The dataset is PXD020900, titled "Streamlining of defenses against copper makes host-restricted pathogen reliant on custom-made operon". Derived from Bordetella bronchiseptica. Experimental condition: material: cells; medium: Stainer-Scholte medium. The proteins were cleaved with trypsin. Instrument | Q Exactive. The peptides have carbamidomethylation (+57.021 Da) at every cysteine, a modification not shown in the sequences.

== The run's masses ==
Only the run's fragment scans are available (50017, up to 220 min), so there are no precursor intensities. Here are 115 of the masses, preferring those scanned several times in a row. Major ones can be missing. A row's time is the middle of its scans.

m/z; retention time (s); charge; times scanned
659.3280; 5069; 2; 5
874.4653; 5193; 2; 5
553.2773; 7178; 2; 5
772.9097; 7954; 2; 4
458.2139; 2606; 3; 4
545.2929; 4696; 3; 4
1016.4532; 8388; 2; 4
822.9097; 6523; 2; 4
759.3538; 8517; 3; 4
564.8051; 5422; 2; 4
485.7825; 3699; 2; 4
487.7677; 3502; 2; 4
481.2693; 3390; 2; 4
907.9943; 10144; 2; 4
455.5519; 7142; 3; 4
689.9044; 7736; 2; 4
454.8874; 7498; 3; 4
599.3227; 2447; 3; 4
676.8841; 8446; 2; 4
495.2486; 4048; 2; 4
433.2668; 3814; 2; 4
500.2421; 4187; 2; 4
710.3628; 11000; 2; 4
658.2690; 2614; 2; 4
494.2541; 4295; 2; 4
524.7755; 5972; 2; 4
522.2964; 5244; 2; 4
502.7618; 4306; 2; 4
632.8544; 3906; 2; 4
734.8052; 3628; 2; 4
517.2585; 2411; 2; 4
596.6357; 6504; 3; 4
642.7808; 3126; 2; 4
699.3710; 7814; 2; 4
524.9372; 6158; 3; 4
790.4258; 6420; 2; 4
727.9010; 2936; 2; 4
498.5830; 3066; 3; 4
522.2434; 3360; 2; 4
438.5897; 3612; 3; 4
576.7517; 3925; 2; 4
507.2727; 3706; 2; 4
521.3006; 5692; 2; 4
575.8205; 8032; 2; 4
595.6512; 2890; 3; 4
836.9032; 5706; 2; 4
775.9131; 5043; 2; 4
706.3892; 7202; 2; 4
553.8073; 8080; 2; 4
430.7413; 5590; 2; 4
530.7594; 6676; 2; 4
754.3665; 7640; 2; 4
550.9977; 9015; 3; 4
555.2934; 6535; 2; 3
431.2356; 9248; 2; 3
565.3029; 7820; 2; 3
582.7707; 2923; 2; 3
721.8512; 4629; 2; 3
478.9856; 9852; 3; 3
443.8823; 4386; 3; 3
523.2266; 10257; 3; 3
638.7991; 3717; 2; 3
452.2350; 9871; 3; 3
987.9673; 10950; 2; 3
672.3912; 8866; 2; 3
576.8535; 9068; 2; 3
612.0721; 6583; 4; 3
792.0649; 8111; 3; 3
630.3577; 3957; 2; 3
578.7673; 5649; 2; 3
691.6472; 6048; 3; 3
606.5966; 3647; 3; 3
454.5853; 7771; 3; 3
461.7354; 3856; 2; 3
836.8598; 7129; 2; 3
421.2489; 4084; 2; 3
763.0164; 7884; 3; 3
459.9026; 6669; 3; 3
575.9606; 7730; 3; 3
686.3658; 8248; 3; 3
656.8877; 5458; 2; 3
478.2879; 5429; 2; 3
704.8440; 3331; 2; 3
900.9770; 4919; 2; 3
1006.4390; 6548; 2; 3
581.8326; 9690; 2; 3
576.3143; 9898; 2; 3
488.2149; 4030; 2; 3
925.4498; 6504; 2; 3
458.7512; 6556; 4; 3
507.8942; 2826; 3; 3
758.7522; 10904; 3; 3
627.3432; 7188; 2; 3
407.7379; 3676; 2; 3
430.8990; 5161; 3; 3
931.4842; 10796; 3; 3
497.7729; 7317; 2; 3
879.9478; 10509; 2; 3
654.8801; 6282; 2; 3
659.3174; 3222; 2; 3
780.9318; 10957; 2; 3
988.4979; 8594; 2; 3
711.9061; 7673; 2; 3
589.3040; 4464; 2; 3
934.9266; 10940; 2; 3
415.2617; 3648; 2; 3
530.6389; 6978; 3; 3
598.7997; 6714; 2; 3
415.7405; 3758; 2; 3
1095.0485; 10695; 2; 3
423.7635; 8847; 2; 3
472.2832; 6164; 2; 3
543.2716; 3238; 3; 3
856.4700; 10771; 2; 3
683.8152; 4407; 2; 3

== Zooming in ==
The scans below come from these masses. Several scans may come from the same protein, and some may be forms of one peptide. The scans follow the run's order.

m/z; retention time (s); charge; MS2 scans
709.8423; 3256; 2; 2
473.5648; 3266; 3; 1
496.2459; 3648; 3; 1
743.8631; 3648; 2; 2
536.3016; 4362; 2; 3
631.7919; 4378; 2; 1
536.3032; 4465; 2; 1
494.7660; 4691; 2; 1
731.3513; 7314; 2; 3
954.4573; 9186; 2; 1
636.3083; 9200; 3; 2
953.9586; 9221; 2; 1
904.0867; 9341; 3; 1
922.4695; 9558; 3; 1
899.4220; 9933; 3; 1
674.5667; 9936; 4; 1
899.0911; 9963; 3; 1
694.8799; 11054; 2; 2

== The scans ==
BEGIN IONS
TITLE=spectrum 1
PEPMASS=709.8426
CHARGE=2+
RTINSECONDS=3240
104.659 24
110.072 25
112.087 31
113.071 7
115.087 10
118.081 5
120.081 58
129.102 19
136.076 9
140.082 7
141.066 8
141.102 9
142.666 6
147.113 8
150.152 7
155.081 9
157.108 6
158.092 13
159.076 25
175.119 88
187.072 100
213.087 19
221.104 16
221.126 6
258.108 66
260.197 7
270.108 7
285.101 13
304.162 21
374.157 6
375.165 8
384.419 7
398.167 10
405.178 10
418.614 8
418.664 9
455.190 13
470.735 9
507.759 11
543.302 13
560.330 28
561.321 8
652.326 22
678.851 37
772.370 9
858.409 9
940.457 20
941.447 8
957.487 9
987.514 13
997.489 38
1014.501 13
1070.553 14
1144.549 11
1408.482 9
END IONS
Ion assignments: 175.119 y1, 560.330 y4, 957.487 y8, 1014.501 y9, 507.759 y9^2+, 652.326 y12^2+, 187.072 b2, 258.108 b3, 405.178 b4, 157.108 y1-H2O, 158.092 y1-NH3, 543.302 y4-NH3, 772.370 y6-NH3, 940.457 y8-NH3, 470.735 y8-NH3^2+, 997.489 y9-NH3, 1144.549 y10-NH3, 159.076 a2, 155.081 int. GP, 398.167 int. PAND, 112.087 Imm-R-NH3, 120.081 Imm-F
Suggested sequence: DAAFGPANDQTRR [99%]

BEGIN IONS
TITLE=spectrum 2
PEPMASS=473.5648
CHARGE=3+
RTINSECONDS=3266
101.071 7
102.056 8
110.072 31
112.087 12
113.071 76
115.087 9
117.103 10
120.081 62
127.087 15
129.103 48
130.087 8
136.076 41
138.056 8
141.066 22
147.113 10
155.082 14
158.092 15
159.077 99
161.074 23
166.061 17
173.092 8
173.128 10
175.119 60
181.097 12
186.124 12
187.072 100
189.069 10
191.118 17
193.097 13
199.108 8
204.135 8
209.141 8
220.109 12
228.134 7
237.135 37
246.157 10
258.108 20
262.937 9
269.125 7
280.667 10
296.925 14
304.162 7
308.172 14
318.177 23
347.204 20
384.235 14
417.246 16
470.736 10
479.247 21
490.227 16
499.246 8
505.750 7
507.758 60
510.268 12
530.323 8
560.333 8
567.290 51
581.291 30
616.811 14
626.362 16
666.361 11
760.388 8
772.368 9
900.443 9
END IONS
Same neutral mass as scan 1, at another charge and at about the same time. Shared peaks include that scan's b2, b3, y1 and y9^2+.
Ion assignments: 175.119 y1, 280.667 y4^2+, 479.247 y8^2+, 507.758 y9^2+, 581.291 y10^2+, 616.811 y11^2+, 187.072 b2, 258.108 b3, 158.092 y1-NH3, 772.368 y6-NH3, 470.736 y8-NH3^2+, 499.246 y9-NH3^2+, 159.077 a2, 101.071 Imm-Q, 112.087 Imm-R-NH3, 120.081 Imm-F
Suggested sequence: DAAFGPANDQTRR [99%]
Further peaks fit a co-eluting peptide: VHASSGTTGKPTVVGYTAR (4+, m/z 473.00): 237.135 b2, 246.157 y2, 308.172 b3, 347.204 y3, 510.268 y4, 567.290 y5, 666.361 y6

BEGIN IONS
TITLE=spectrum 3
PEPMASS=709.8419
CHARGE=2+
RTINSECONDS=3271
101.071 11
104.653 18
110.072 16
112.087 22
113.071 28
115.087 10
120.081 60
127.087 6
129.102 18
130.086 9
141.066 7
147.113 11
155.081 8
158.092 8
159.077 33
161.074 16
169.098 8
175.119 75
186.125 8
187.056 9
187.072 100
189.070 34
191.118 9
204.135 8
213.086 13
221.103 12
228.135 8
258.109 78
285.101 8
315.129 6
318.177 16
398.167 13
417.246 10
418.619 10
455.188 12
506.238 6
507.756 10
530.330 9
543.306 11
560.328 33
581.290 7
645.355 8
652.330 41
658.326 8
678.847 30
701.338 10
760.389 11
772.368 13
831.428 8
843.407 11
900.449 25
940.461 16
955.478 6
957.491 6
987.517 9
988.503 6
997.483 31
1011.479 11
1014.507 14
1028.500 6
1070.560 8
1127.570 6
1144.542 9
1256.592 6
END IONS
Same precursor as scan 1. The peaks in common include that scan's b2, b3, y1, y4, y8, y9, y9^2+ and y12^2+.
Ion assignments: 175.119 y1, 560.328 y4, 957.491 y8, 1014.507 y9, 507.756 y9^2+, 581.290 y10^2+, 652.330 y12^2+, 187.072 b2, 258.109 b3, 158.092 y1-NH3, 543.306 y4-NH3, 658.326 y5-NH3, 772.368 y6-NH3, 843.407 y7-NH3, 940.461 y8-NH3, 997.483 y9-NH3, 1144.542 y10-NH3, 159.077 a2, 701.338 precursor-NH3^2+, 127.087 int. GP-CO, 155.081 int. GP, 169.098 int. PA, 398.167 int. PAND, 101.071 Imm-Q, 112.087 Imm-R-NH3, 120.081 Imm-F
Suggested sequence: DAAFGPANDQTRR [99%]

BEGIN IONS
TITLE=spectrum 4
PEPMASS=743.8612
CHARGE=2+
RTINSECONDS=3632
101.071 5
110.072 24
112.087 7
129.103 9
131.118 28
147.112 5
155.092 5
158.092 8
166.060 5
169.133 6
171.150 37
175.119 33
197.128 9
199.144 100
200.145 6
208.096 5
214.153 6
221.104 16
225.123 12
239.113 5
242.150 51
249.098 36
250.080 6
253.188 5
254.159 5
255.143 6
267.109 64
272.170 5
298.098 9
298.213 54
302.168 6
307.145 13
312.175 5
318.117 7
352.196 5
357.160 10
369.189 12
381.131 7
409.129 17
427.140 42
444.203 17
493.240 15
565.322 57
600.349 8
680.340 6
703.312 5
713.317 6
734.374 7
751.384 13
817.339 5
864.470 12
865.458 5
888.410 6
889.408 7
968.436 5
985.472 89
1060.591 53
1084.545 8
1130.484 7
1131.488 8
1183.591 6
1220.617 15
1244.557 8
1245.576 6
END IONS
Ion assignments: 175.119 y1, 312.175 y2, 565.322 y5, 751.384 y7, 864.470 y8, 1060.591 y10, 1220.617 y11, 267.109 b2, 427.140 b3, 158.092 y1-NH3, 249.098 b2-H2O, 409.129 b3-H2O, 239.113 a2, 357.160 int. CPV, 110.072 Imm-H, 112.087 Imm-R-NH3
Suggested sequence: EHCPVLADGPVHR [99%]

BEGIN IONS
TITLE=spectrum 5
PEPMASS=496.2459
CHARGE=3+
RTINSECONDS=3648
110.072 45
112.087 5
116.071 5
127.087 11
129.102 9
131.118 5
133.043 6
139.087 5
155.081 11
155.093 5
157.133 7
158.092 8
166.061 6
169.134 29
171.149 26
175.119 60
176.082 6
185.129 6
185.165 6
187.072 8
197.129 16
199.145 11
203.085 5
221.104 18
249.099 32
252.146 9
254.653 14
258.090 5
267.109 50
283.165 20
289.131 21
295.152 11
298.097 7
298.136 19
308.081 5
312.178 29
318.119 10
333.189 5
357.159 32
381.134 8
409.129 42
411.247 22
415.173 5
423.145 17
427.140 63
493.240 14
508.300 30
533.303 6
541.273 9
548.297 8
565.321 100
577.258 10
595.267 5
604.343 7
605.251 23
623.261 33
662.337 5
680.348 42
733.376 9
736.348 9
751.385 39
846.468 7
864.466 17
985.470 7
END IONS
Same neutral mass as scan 4, at another charge and at about the same time. Shared peaks include that scan's b2, b3, y1, y2, y5, y7 and y8.
Ion assignments: 175.119 y1, 312.178 y2, 411.247 y3, 508.300 y4, 254.653 y4^2+, 565.321 y5, 283.165 y5^2+, 680.348 y6, 751.385 y7, 864.466 y8, 267.109 b2, 427.140 b3, 623.261 b5, 736.348 b6, 158.092 y1-NH3, 295.152 y2-NH3, 548.297 y5-NH3, 662.337 y6-H2O, 733.376 y7-H2O, 249.099 b2-H2O, 409.129 b3-H2O, 605.251 b5-H2O, 595.267 a5, 127.087 int. GP-CO, 155.081 int. GP, 157.133 int. LA-CO, 169.134 int. PV-CO, 185.129 int. LA, 187.072 int. AD, 197.129 int. PV, 258.090 int. CP, 298.097 int. HC, 357.159 int. CPV, 110.072 Imm-H, 112.087 Imm-R-NH3, 133.043 Imm-C(cam)
Suggested sequence: EHCPVLADGPVHR [99%]
Further peaks fit a co-eluting peptide: RPDATPATAATVASR (3+, m/z 495.60): 333.189 y3, 533.303 y5, 541.273 b5, 604.343 y6

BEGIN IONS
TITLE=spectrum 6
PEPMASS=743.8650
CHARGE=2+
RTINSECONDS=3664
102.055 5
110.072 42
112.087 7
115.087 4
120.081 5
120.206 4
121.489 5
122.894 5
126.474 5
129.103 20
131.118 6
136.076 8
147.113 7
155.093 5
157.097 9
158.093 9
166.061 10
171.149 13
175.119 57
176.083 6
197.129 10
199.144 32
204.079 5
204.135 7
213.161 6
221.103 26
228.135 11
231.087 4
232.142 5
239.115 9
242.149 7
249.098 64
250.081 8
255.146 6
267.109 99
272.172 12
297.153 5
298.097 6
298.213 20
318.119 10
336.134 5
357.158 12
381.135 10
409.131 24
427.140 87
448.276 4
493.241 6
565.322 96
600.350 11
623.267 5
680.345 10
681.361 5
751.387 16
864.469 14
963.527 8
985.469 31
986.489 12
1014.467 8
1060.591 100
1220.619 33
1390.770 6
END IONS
The same neutral mass as scan 5, at another charge and at about the same time. Shared peaks include that scan's b2, b3, b5, y1, y5, y6, y7 and y8.
Ion assignments: 175.119 y1, 565.322 y5, 680.345 y6, 751.387 y7, 864.469 y8, 963.527 y9, 1060.591 y10, 1220.619 y11, 267.109 b2, 427.140 b3, 623.267 b5, 158.093 y1-NH3, 249.098 b2-H2O, 409.131 b3-H2O, 102.055 a1, 239.115 a2, 197.129 int. PV, 213.161 int. VL, 298.097 int. HC, 357.158 int. CPV, 110.072 Imm-H, 112.087 Imm-R-NH3
Suggested sequence: EHCPVLADGPVHR [99%]

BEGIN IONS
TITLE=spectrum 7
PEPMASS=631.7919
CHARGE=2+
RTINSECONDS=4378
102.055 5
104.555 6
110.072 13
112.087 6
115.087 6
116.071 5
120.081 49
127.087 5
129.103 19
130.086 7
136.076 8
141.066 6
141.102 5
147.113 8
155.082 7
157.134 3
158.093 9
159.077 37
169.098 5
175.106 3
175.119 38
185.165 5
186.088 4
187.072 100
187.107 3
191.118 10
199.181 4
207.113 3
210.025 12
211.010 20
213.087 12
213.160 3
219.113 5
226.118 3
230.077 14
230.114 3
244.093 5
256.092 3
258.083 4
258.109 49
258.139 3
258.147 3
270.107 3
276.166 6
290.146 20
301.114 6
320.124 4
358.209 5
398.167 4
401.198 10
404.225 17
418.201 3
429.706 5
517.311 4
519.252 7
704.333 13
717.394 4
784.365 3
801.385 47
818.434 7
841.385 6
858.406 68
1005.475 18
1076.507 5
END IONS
Relative to scan 3, the neutral mass is about 156.10 Da lighter. Recurring here: scan 3's b2, b3 and y1. Moved by the same mass, divided by the ion's charge: that scan's y4 to 404.225 (y3 here), y8 to 801.385 (y7 here), y9 to 858.406 (y8 here), y9^2+ to 429.706 (y8^2+ here).
Ion assignments: 175.119 y1, 276.166 y2, 404.225 y3, 519.252 y4, 704.333 y6, 801.385 y7, 401.198 y7^2+, 858.406 y8, 429.706 y8^2+, 1005.475 y9, 1076.507 y10, 187.072 b2, 258.109 b3, 158.093 y1-NH3, 784.365 y7-NH3, 841.385 y8-NH3, 159.077 a2, 230.114 a3, 127.087 int. GP-CO, 141.102 int. PA-CO, 155.082 int. GP, 169.098 int. PA, 186.088 int. AN, 191.118 int. AF-CO, 219.113 int. AF, 226.118 int. GPA, 230.077 int. ND, 244.093 int. DQ, 301.114 int. AND, 398.167 int. PAND, 112.087 Imm-R-NH3, 120.081 Imm-F
Suggested sequence: DAAFGPANDQTR [99%]

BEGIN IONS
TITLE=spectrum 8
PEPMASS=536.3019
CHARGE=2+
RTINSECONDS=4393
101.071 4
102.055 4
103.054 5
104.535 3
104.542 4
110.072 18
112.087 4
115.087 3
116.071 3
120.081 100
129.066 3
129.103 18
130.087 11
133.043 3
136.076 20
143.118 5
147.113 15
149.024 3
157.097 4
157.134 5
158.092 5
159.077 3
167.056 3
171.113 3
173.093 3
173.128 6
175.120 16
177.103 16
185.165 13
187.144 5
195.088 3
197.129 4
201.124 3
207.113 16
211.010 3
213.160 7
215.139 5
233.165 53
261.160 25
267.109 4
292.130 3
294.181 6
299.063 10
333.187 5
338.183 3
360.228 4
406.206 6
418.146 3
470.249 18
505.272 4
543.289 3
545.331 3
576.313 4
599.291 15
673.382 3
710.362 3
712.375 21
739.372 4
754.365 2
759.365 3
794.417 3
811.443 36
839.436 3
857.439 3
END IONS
Ion assignments: 175.120 y1, 333.187 y3, 470.249 y4, 599.291 y5, 712.375 y6, 811.443 y7, 261.160 b2, 360.228 b3, 158.092 y1-NH3, 794.417 y7-NH3, 233.165 a2, 159.077 int. GT, 185.165 int. IV-CO, 195.088 int. HG, 213.160 int. IV, 267.109 int. EH, 102.055 Imm-E, 110.072 Imm-H, 112.087 Imm-R-NH3, 120.081 Imm-F
Suggested sequence: FIVIEHGTR [99%]

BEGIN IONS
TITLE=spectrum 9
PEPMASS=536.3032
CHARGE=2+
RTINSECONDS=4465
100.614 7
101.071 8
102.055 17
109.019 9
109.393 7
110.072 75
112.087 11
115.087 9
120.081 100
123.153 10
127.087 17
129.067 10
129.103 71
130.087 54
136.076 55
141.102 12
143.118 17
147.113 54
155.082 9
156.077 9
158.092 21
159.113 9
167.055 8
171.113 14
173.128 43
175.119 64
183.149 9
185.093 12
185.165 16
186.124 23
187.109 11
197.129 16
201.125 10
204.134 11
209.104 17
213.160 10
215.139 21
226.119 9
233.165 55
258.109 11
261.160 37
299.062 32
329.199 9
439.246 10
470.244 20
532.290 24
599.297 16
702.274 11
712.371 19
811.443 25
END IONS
Same precursor as scan 8. Recurring here: that scan's b2, y1, y4, y5, y6 and y7.
Ion assignments: 175.119 y1, 470.244 y4, 599.297 y5, 712.371 y6, 811.443 y7, 261.160 b2, 158.092 y1-NH3, 233.165 a2, 102.055 Imm-E, 110.072 Imm-H, 112.087 Imm-R-NH3, 120.081 Imm-F
Suggested sequence: FIVIEHGTR [98%]

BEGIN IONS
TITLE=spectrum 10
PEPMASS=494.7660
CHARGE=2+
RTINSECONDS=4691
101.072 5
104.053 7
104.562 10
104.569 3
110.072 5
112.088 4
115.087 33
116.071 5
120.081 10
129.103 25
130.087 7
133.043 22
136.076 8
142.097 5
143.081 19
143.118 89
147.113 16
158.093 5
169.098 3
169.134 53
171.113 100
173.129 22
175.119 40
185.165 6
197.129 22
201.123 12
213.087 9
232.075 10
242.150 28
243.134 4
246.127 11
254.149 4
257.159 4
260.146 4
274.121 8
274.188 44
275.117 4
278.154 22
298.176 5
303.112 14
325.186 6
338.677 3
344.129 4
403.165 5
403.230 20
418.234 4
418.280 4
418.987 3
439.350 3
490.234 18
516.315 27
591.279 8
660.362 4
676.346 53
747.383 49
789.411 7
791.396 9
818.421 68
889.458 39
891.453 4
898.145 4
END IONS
Ion assignments: 175.119 y1, 274.188 y2, 403.230 y3, 516.315 y4, 676.346 y5, 338.677 y5^2+, 747.383 y6, 818.421 y7, 889.458 y8, 171.113 b2, 242.150 b3, 158.093 y1-NH3, 257.159 y2-NH3, 143.118 a2, 115.087 int. AA-CO, 143.081 int. AA, 232.075 int. AC, 243.134 int. IE, 246.127 int. CI-CO, 274.121 int. CI, 303.112 int. AAC, 403.165 int. CIE, 112.088 Imm-R-NH3, 133.043 Imm-C(cam)
Suggested sequence: VAAACIEVR [99%]

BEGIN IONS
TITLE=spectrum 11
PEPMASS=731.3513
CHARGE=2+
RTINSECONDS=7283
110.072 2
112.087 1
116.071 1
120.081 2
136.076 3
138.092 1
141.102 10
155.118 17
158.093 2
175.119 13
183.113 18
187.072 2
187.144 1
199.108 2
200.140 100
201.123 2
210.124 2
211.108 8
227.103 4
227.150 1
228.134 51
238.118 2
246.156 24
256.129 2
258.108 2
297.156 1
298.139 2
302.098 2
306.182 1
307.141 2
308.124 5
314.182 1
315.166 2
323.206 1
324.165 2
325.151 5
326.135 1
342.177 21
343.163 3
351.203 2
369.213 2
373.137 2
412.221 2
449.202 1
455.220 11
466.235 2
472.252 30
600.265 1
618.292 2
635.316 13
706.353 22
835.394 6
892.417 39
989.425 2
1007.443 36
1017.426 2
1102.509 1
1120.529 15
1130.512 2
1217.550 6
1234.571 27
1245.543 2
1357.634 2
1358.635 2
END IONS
Ion assignments: 175.119 y1, 246.156 y2, 472.252 y4, 635.316 y5, 706.353 y6, 835.394 y7, 892.417 y8, 1007.443 y9, 1120.529 y10, 1234.571 y11, 228.134 b2, 342.177 b3, 158.093 y1-NH3, 455.220 y4-NH3, 618.292 y5-NH3, 989.425 y9-H2O, 1102.509 y10-H2O, 1217.550 y11-NH3, 210.124 b2-H2O, 211.108 b2-NH3, 324.165 b3-H2O, 325.151 b3-NH3, 200.140 a2, 314.182 a3, 187.072 int. GE, 199.108 int. PE-CO, 227.103 int. PE, 258.108 int. GEA, 298.139 int. PEA, 302.098 int. DGE, 343.163 int. NLD, 373.137 int. DGEA, 112.087 Imm-R-NH3, 136.076 Imm-Y
Suggested sequence: NINLDGEAYPEAR [99%]

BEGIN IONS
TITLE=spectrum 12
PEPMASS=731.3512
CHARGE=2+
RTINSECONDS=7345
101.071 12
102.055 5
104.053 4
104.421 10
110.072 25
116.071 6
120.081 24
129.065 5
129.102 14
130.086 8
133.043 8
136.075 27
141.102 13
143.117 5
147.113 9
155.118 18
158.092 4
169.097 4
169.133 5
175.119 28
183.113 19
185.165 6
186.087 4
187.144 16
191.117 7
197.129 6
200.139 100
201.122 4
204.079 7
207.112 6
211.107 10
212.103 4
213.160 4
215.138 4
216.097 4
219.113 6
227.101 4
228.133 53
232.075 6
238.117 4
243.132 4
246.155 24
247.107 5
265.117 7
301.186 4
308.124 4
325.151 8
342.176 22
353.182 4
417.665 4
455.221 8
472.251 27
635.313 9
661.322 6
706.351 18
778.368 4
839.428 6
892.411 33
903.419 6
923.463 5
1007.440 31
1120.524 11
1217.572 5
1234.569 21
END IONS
The same precursor as scan 11. The peaks in common include scan 11's y2, y4, y5, y6, y8, y9, y10 and y11.
Ion assignments: 175.119 y1, 246.155 y2, 472.251 y4, 635.313 y5, 706.351 y6, 892.411 y8, 1007.440 y9, 1120.524 y10, 1234.569 y11, 228.133 b2, 342.176 b3, 158.092 y1-NH3, 455.221 y4-NH3, 211.107 b2-NH3, 325.151 b3-NH3, 200.139 a2, 227.101 int. PE, 102.055 Imm-E, 136.075 Imm-Y
Suggested sequence: NINLDGEAYPEAR [99%]

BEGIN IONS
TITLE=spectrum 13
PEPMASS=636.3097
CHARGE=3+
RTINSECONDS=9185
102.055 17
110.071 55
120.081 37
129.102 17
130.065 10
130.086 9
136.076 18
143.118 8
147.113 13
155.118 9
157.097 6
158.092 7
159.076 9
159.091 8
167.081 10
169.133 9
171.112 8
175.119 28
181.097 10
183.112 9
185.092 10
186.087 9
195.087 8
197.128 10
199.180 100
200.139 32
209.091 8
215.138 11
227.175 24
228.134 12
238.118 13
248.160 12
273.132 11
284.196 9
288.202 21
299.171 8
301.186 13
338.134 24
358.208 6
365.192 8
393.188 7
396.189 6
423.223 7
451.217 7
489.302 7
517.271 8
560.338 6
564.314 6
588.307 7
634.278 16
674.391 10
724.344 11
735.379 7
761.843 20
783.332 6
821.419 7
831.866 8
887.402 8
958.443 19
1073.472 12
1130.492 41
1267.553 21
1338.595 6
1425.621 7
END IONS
Ion assignments: 175.119 y1, 288.202 y2, 564.314 y4, 724.344 y5, 887.402 y6, 958.443 y7, 1073.472 y8, 1130.492 y9, 1267.553 y10, 634.278 y10^2+, 1338.595 y11, 1425.621 y12, 761.843 y13^2+, 227.175 b2, 284.196 b3, 158.092 y1-NH3, 831.866 y15-H2O^2+, 199.180 a2, 143.118 int. LG-CO, 157.097 int. PS-CO, 159.076 int. GT, 167.081 int. PS-H2O, 171.112 int. LG, 185.092 int. PS, 195.087 int. HG, 393.188 int. PSAH, 102.055 Imm-E, 110.071 Imm-H, 120.081 Imm-F, 136.076 Imm-Y
Suggested sequence: LLGTPSAHGDAYCFELR [99%]

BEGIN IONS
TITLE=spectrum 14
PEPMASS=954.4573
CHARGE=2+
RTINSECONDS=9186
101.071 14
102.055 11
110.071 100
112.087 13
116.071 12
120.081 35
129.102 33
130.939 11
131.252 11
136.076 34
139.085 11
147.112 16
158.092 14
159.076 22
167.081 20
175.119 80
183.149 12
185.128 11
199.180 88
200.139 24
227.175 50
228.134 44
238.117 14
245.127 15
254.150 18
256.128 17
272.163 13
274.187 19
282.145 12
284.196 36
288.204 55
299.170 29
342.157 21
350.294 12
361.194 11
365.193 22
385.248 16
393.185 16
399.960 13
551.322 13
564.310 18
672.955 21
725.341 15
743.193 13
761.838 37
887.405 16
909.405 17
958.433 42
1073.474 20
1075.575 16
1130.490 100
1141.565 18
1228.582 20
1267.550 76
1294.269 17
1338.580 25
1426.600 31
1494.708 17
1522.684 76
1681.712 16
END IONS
Ion assignments: 175.119 y1, 288.204 y2, 564.310 y4, 887.405 y6, 958.433 y7, 1073.474 y8, 1130.490 y9, 1267.550 y10, 1338.580 y11, 1522.684 y13, 761.838 y13^2+, 227.175 b2, 284.196 b3, 385.248 b4, 158.092 y1-NH3, 551.322 b6-H2O, 199.180 a2, 159.076 int. GT, 238.117 int. GTP-H2O, 256.128 int. GTP, 393.185 int. PSAH, 102.055 Imm-E, 110.071 Imm-H, 112.087 Imm-R-NH3, 120.081 Imm-F, 136.076 Imm-Y
Suggested sequence: LLGTPSAHGDAYCFELR isolated at M+1 [99%]

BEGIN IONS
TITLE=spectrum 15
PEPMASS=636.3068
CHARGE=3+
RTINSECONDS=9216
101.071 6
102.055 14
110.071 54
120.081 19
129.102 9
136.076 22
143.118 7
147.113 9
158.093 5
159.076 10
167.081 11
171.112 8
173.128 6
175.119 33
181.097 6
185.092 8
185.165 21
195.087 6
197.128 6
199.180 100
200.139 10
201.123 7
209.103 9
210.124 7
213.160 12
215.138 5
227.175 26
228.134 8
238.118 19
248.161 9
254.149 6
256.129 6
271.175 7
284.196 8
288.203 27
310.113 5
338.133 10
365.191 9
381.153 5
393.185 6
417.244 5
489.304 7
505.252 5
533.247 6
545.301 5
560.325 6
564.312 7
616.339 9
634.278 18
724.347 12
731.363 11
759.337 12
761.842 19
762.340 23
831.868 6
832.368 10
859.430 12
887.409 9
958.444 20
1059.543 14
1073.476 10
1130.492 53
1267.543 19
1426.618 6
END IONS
The same precursor as scan 13. The peaks in common include scan 13's y5, y6, y7, y8, y9, y10, y10^2+ and y13^2+.
Ion assignments: 175.119 y1, 288.203 y2, 417.244 y3, 564.312 y4, 724.347 y5, 887.409 y6, 958.444 y7, 1073.476 y8, 1130.492 y9, 1267.543 y10, 634.278 y10^2+, 761.842 y13^2+, 227.175 b2, 284.196 b3, 158.093 y1-NH3, 271.175 y2-NH3, 831.868 y15-H2O^2+, 832.368 y15-NH3^2+, 199.180 a2, 143.118 int. LG-CO, 159.076 int. GT, 167.081 int. PS-H2O, 171.112 int. LG, 185.092 int. PS, 195.087 int. HG, 209.103 int. AH, 238.118 int. GTP-H2O, 256.129 int. GTP, 310.113 int. HGD, 381.153 int. AHGD, 393.185 int. PSAH, 102.055 Imm-E, 110.071 Imm-H, 120.081 Imm-F, 136.076 Imm-Y, 762.340 y13^2+ isotope
Suggested sequence: LLGTPSAHGDAYCFELR [99%]

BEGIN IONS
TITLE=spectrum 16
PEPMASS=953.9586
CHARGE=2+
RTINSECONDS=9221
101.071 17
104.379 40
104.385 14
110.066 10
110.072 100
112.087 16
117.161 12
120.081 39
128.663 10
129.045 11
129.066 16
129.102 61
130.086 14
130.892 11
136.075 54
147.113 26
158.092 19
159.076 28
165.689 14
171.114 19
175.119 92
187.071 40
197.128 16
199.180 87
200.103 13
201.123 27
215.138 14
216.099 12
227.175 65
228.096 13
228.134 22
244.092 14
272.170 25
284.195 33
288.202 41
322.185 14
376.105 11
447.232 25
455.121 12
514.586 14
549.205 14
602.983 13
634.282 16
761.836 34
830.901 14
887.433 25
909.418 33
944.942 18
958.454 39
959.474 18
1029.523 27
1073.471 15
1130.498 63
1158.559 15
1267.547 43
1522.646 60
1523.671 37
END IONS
The same neutral mass as scan 15, in a different charge state and at about the same time. The peaks in common include scan 15's y1, y2, y7, y8, y9, y10, y10^2+ and y13^2+.
Ion assignments: 175.119 y1, 288.202 y2, 958.454 y7, 1073.471 y8, 1130.498 y9, 1267.547 y10, 634.282 y10^2+, 1522.646 y13, 761.836 y13^2+, 227.175 b2, 284.195 b3, 158.092 y1-NH3, 199.180 a2, 944.942 precursor-H2O^2+, 159.076 int. GT, 171.114 int. LG, 187.071 int. DA, 244.092 int. GDA, 110.072 Imm-H, 112.087 Imm-R-NH3, 120.081 Imm-F, 136.075 Imm-Y
Suggested sequence: LLGTPSAHGDAYCFELR [99%]

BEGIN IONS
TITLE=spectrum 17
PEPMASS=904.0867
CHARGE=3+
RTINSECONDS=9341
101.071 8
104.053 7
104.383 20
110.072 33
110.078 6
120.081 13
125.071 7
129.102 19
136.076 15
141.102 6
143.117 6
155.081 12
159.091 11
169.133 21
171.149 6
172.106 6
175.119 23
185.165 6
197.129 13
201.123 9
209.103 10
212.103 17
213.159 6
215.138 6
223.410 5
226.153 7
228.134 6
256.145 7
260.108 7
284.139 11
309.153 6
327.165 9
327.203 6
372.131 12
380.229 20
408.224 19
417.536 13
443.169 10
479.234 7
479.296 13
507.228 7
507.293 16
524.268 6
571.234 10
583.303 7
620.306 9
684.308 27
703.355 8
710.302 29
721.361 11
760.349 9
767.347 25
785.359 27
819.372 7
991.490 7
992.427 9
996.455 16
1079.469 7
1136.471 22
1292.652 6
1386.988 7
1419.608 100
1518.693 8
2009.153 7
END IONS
Ion assignments: 175.119 y1, 524.268 y4, 992.427 y8, 1079.469 y9, 1136.471 y10, 1419.608 y12, 710.302 y12^2+, 1518.693 y13, 372.131 b3, 443.169 b4, 571.234 b6, 684.308 b7, 785.359 b8, 996.455 b11, 507.228 y4-NH3, 721.361 b8-CH4SO, 767.347 b8-H2O, 155.081 int. PG, 169.133 int. PV-CO, 197.129 int. PV, 209.103 int. HA, 212.103 int. PGG, 215.138 int. LT, 256.145 int. PW-CO, 284.139 int. PW, 309.153 int. PGGP, 408.224 int. PGGPV, 507.293 int. PGGPVV, 104.053 Imm-M, 110.072 Imm-H, 120.081 Imm-F, 159.091 Imm-W
Suggested sequence: SM[Oxidation]HAGALTPGGPVVPWGSGNHCAMFR [99%]

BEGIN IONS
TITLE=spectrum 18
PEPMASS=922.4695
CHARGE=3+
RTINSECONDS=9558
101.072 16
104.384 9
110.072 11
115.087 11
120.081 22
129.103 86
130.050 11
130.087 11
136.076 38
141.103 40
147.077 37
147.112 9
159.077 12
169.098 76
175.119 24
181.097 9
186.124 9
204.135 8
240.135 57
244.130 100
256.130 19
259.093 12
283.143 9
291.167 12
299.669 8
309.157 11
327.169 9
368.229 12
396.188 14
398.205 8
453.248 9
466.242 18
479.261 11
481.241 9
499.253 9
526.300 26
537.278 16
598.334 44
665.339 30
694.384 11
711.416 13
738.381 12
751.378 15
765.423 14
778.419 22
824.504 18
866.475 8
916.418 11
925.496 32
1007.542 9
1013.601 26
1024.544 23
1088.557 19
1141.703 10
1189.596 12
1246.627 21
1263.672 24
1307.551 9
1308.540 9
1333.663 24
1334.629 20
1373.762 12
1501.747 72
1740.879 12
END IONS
Ion assignments: 175.119 y1, 466.242 y4, 537.278 y5, 665.339 y6, 778.419 y7, 925.496 y8, 1088.557 y9, 1189.596 y10, 1246.627 y11, 1333.663 y12, 1501.747 y14, 751.378 y14^2+, 1740.879 y17, 159.077 b2, 526.300 b6, 694.384 b8, 765.423 b9, 1024.544 b12, 1263.672 b15, 453.248 b11-H2O^2+, 240.135 int. PAA, 256.130 int. PAS, 327.169 int. PAAS, 368.229 int. AKPA, 398.205 int. PAASA, 479.261 int. PAAPAA, 499.253 int. PAASAT, 101.072 Imm-Q, 120.081 Imm-F, 136.076 Imm-Y
Suggested sequence: SAKPAAPAASATPAAPASGTYFLQAGAYR isolated at M+1 [99%]

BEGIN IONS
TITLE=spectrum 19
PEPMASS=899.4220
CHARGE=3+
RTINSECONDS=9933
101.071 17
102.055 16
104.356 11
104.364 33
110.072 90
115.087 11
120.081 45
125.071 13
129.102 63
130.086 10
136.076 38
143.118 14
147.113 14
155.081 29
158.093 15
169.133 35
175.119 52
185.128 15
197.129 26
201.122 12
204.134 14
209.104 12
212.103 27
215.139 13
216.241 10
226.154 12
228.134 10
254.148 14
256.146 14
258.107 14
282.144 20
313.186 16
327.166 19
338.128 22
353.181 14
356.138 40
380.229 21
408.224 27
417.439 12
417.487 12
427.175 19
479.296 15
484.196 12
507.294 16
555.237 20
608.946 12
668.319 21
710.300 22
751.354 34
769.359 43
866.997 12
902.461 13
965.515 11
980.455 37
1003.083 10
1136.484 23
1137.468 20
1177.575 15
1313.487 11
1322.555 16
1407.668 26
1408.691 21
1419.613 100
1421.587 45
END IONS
Ion assignments: 175.119 y1, 1136.484 y10, 1322.555 y11, 1419.613 y12, 710.300 y12^2+, 356.138 b3, 427.175 b4, 484.196 b5, 555.237 b6, 668.319 b7, 769.359 b8, 980.455 b11, 158.093 y1-NH3, 338.128 b3-H2O, 751.354 b8-H2O, 155.081 int. PG, 169.133 int. PV-CO, 185.128 int. AL, 197.129 int. PV, 209.104 int. HA, 212.103 int. PGG, 215.139 int. LT, 254.148 int. GPV, 313.186 int. AGAL, 408.224 int. PGGPV, 507.294 int. PGGPVV, 110.072 Imm-H, 120.081 Imm-F
Suggested sequence: SMHAGALTPGGPVVPWGSGNHCAMFR isolated at M+2 [90%]

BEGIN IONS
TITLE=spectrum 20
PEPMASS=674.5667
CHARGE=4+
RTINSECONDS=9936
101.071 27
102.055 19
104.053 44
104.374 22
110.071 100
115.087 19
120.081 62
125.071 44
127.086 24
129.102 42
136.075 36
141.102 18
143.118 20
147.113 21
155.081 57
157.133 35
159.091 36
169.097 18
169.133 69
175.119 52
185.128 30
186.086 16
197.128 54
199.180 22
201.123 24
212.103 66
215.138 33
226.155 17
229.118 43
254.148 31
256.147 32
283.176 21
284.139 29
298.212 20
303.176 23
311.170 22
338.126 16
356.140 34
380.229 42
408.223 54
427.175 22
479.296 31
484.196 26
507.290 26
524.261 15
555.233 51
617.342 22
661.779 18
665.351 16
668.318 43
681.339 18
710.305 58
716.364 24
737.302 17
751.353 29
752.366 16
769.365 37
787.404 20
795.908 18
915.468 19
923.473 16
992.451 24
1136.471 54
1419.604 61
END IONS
Ion assignments: 175.119 y1, 524.261 y4, 1136.471 y10, 661.779 y11^2+, 1419.604 y12, 710.305 y12^2+, 356.140 b3, 427.175 b4, 484.196 b5, 555.233 b6, 668.318 b7, 769.365 b8, 338.126 b3-H2O, 751.353 b8-H2O, 212.103 int. PGG, 254.148 int. GPV, 311.170 int. GGPV, 408.223 int. PGGPV, 507.290 int. PGGPVV, 104.053 Imm-M, 110.071 Imm-H, 120.081 Imm-F, 159.091 Imm-W
Suggested sequence: SMHAGALTPGGPVVPWGSGNHCAMFR isolated at M+1 [90%]

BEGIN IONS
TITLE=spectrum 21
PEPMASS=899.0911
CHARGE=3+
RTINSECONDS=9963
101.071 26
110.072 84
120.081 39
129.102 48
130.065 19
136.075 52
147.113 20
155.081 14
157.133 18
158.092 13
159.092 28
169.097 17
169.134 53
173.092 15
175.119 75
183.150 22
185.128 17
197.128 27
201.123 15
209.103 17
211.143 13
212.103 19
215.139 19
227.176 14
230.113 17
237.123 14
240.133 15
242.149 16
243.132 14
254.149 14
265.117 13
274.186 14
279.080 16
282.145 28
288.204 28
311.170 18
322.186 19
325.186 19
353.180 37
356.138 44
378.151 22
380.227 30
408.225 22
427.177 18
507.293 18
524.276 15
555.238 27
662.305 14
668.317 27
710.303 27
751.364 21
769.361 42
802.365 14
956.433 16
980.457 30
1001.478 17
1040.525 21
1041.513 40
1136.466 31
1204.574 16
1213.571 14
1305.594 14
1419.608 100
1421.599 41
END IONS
Ion assignments: 175.119 y1, 322.186 y2, 1136.466 y10, 1419.608 y12, 710.303 y12^2+, 356.138 b3, 427.177 b4, 555.238 b6, 668.317 b7, 769.361 b8, 980.457 b11, 158.092 y1-NH3, 751.364 b8-H2O, 212.103 int. PGG, 242.149 int. GAL, 254.149 int. GPV, 311.170 int. GGPV, 408.225 int. PGGPV, 507.293 int. PGGPVV, 110.072 Imm-H, 120.081 Imm-F, 159.092 Imm-W
Suggested sequence: SMHAGALTPGGPVVPWGSGNHCAMFR isolated at M+1 [90%]

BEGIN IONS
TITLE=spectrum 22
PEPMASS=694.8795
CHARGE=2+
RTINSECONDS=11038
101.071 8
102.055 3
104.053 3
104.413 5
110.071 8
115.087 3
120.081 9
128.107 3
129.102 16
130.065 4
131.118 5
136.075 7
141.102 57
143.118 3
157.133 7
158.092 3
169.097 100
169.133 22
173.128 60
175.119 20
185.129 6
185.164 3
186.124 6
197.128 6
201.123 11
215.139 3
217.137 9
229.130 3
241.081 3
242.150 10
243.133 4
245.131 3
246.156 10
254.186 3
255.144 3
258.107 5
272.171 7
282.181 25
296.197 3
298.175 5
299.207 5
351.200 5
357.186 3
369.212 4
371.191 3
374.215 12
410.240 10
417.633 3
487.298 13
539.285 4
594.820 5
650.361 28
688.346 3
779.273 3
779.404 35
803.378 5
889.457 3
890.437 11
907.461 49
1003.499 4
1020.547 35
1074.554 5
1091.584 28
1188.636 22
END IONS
Ion assignments: 175.119 y1, 246.156 y2, 374.215 y3, 487.298 y4, 650.361 y5, 779.404 y6, 907.461 y7, 1020.547 y8, 1091.584 y9, 1188.636 y10, 594.820 y10^2+, 201.123 b2, 298.175 b3, 369.212 b4, 158.092 y1-NH3, 229.130 y2-NH3, 357.186 y3-NH3, 889.457 y7-H2O, 890.437 y7-NH3, 1074.554 y9-NH3, 351.200 b4-H2O, 173.128 a2, 141.102 int. PA-CO, 157.133 int. AL-CO, 169.097 int. PA, 185.129 int. AL, 242.150 int. LQ, 258.107 int. QE, 282.181 int. LPA, 371.191 int. LQE, 410.240 int. PALQ, 539.285 int. PALQE, 101.071 Imm-Q, 102.055 Imm-E, 136.075 Imm-Y
Suggested sequence: SLPALQEYLQAR [99%]

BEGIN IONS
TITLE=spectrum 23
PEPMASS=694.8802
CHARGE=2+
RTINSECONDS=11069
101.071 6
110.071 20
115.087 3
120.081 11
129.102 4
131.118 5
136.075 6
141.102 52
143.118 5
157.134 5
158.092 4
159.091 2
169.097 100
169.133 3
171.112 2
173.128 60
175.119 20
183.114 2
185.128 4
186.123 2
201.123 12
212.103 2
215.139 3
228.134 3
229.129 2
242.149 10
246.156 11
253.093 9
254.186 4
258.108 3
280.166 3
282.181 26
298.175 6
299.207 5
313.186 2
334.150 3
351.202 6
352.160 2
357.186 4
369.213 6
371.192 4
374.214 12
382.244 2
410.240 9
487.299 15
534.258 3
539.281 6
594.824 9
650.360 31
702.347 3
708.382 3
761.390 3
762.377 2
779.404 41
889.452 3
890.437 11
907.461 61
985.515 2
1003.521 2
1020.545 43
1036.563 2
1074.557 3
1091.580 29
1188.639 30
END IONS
Same precursor as scan 22. Recurring here: scan 22's y4, y5, y6, y7, y8, y9, y10 and y10^2+.
Ion assignments: 175.119 y1, 246.156 y2, 374.214 y3, 487.299 y4, 650.360 y5, 779.404 y6, 907.461 y7, 1020.545 y8, 1091.580 y9, 1188.639 y10, 594.824 y10^2+, 201.123 b2, 298.175 b3, 369.213 b4, 158.092 y1-NH3, 229.129 y2-NH3, 357.186 y3-NH3, 761.390 y6-H2O, 762.377 y6-NH3, 889.452 y7-H2O, 890.437 y7-NH3, 1003.521 y8-NH3, 1074.557 y9-NH3, 183.114 b2-H2O, 280.166 b3-H2O, 351.202 b4-H2O, 173.128 a2, 141.102 int. PA-CO, 157.134 int. AL-CO, 169.097 int. PA, 185.128 int. AL, 242.149 int. LQ, 258.108 int. QE, 282.181 int. LPA, 313.186 int. ALQ, 371.192 int. LQE, 410.240 int. PALQ, 534.258 int. LQEY, 539.281 int. PALQE, 702.347 int. PALQEY, 101.071 Imm-Q, 136.075 Imm-Y
Suggested sequence: SLPALQEYLQAR [99%]

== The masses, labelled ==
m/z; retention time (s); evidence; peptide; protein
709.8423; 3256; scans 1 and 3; DAAFGPANDQTRR; Glyoxalase-like domain protein (A0ABR4RG90)
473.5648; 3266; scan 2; DAAFGPANDQTRR; Glyoxalase-like domain protein (A0ABR4RG90)
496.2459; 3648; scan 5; EHCPVLADGPVHR; Glyoxalase-like domain protein (A0ABR4RG90)
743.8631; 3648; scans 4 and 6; EHCPVLADGPVHR; Glyoxalase-like domain protein (A0ABR4RG90)
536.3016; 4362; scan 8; FIVIEHGTR; Glyoxalase-like domain protein (A0ABR4RG90)
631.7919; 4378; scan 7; DAAFGPANDQTR; Glyoxalase-like domain protein (A0ABR4RG90)
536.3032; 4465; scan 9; FIVIEHGTR; Glyoxalase-like domain protein (A0ABR4RG90)
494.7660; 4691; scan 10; VAAACIEVR; Glyoxalase-like domain protein (A0ABR4RG90)
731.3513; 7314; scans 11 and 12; NINLDGEAYPEAR; Glyoxalase-like domain protein (A0ABR4RG90)
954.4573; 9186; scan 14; LLGTPSAHGDAYCFELR isolated at M+1; Glyoxalase-like domain protein (A0ABR4RG90)
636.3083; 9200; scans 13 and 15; LLGTPSAHGDAYCFELR; Glyoxalase-like domain protein (A0ABR4RG90)
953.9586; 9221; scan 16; LLGTPSAHGDAYCFELR; Glyoxalase-like domain protein (A0ABR4RG90)
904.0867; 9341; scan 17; SM[Oxidation]HAGALTPGGPVVPWGSGNHCAMFR; Glyoxalase-like domain protein (A0ABR4RG90)
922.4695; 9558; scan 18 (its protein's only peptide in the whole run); SAKPAAPAASATPAAPASGTYFLQAGAYR isolated at M+1; Exported protein (A0A0H3LS27) (rests on one peptide)
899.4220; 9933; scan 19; SMHAGALTPGGPVVPWGSGNHCAMFR isolated at M+2; Glyoxalase-like domain protein (A0ABR4RG90)
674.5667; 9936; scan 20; SMHAGALTPGGPVVPWGSGNHCAMFR isolated at M+1; Glyoxalase-like domain protein (A0ABR4RG90)
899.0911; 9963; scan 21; SMHAGALTPGGPVVPWGSGNHCAMFR isolated at M+1; Glyoxalase-like domain protein (A0ABR4RG90)
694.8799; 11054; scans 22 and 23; SLPALQEYLQAR; Glyoxalase-like domain protein (A0ABR4RG90)

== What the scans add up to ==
- Scans 1, 2, 3, 4, 5, 6, 7, 8, 9, 10, 11, 12, 13, 14, 15, 16, 17, 19, 20, 21, 22 and 23: 9 peptides of Glyoxalase-like domain protein (L490_0933, A0ABR4RG90). These scans cover residues 48-73, 134-146, 151-172, 210-226 and 240-273 of its 308 residues.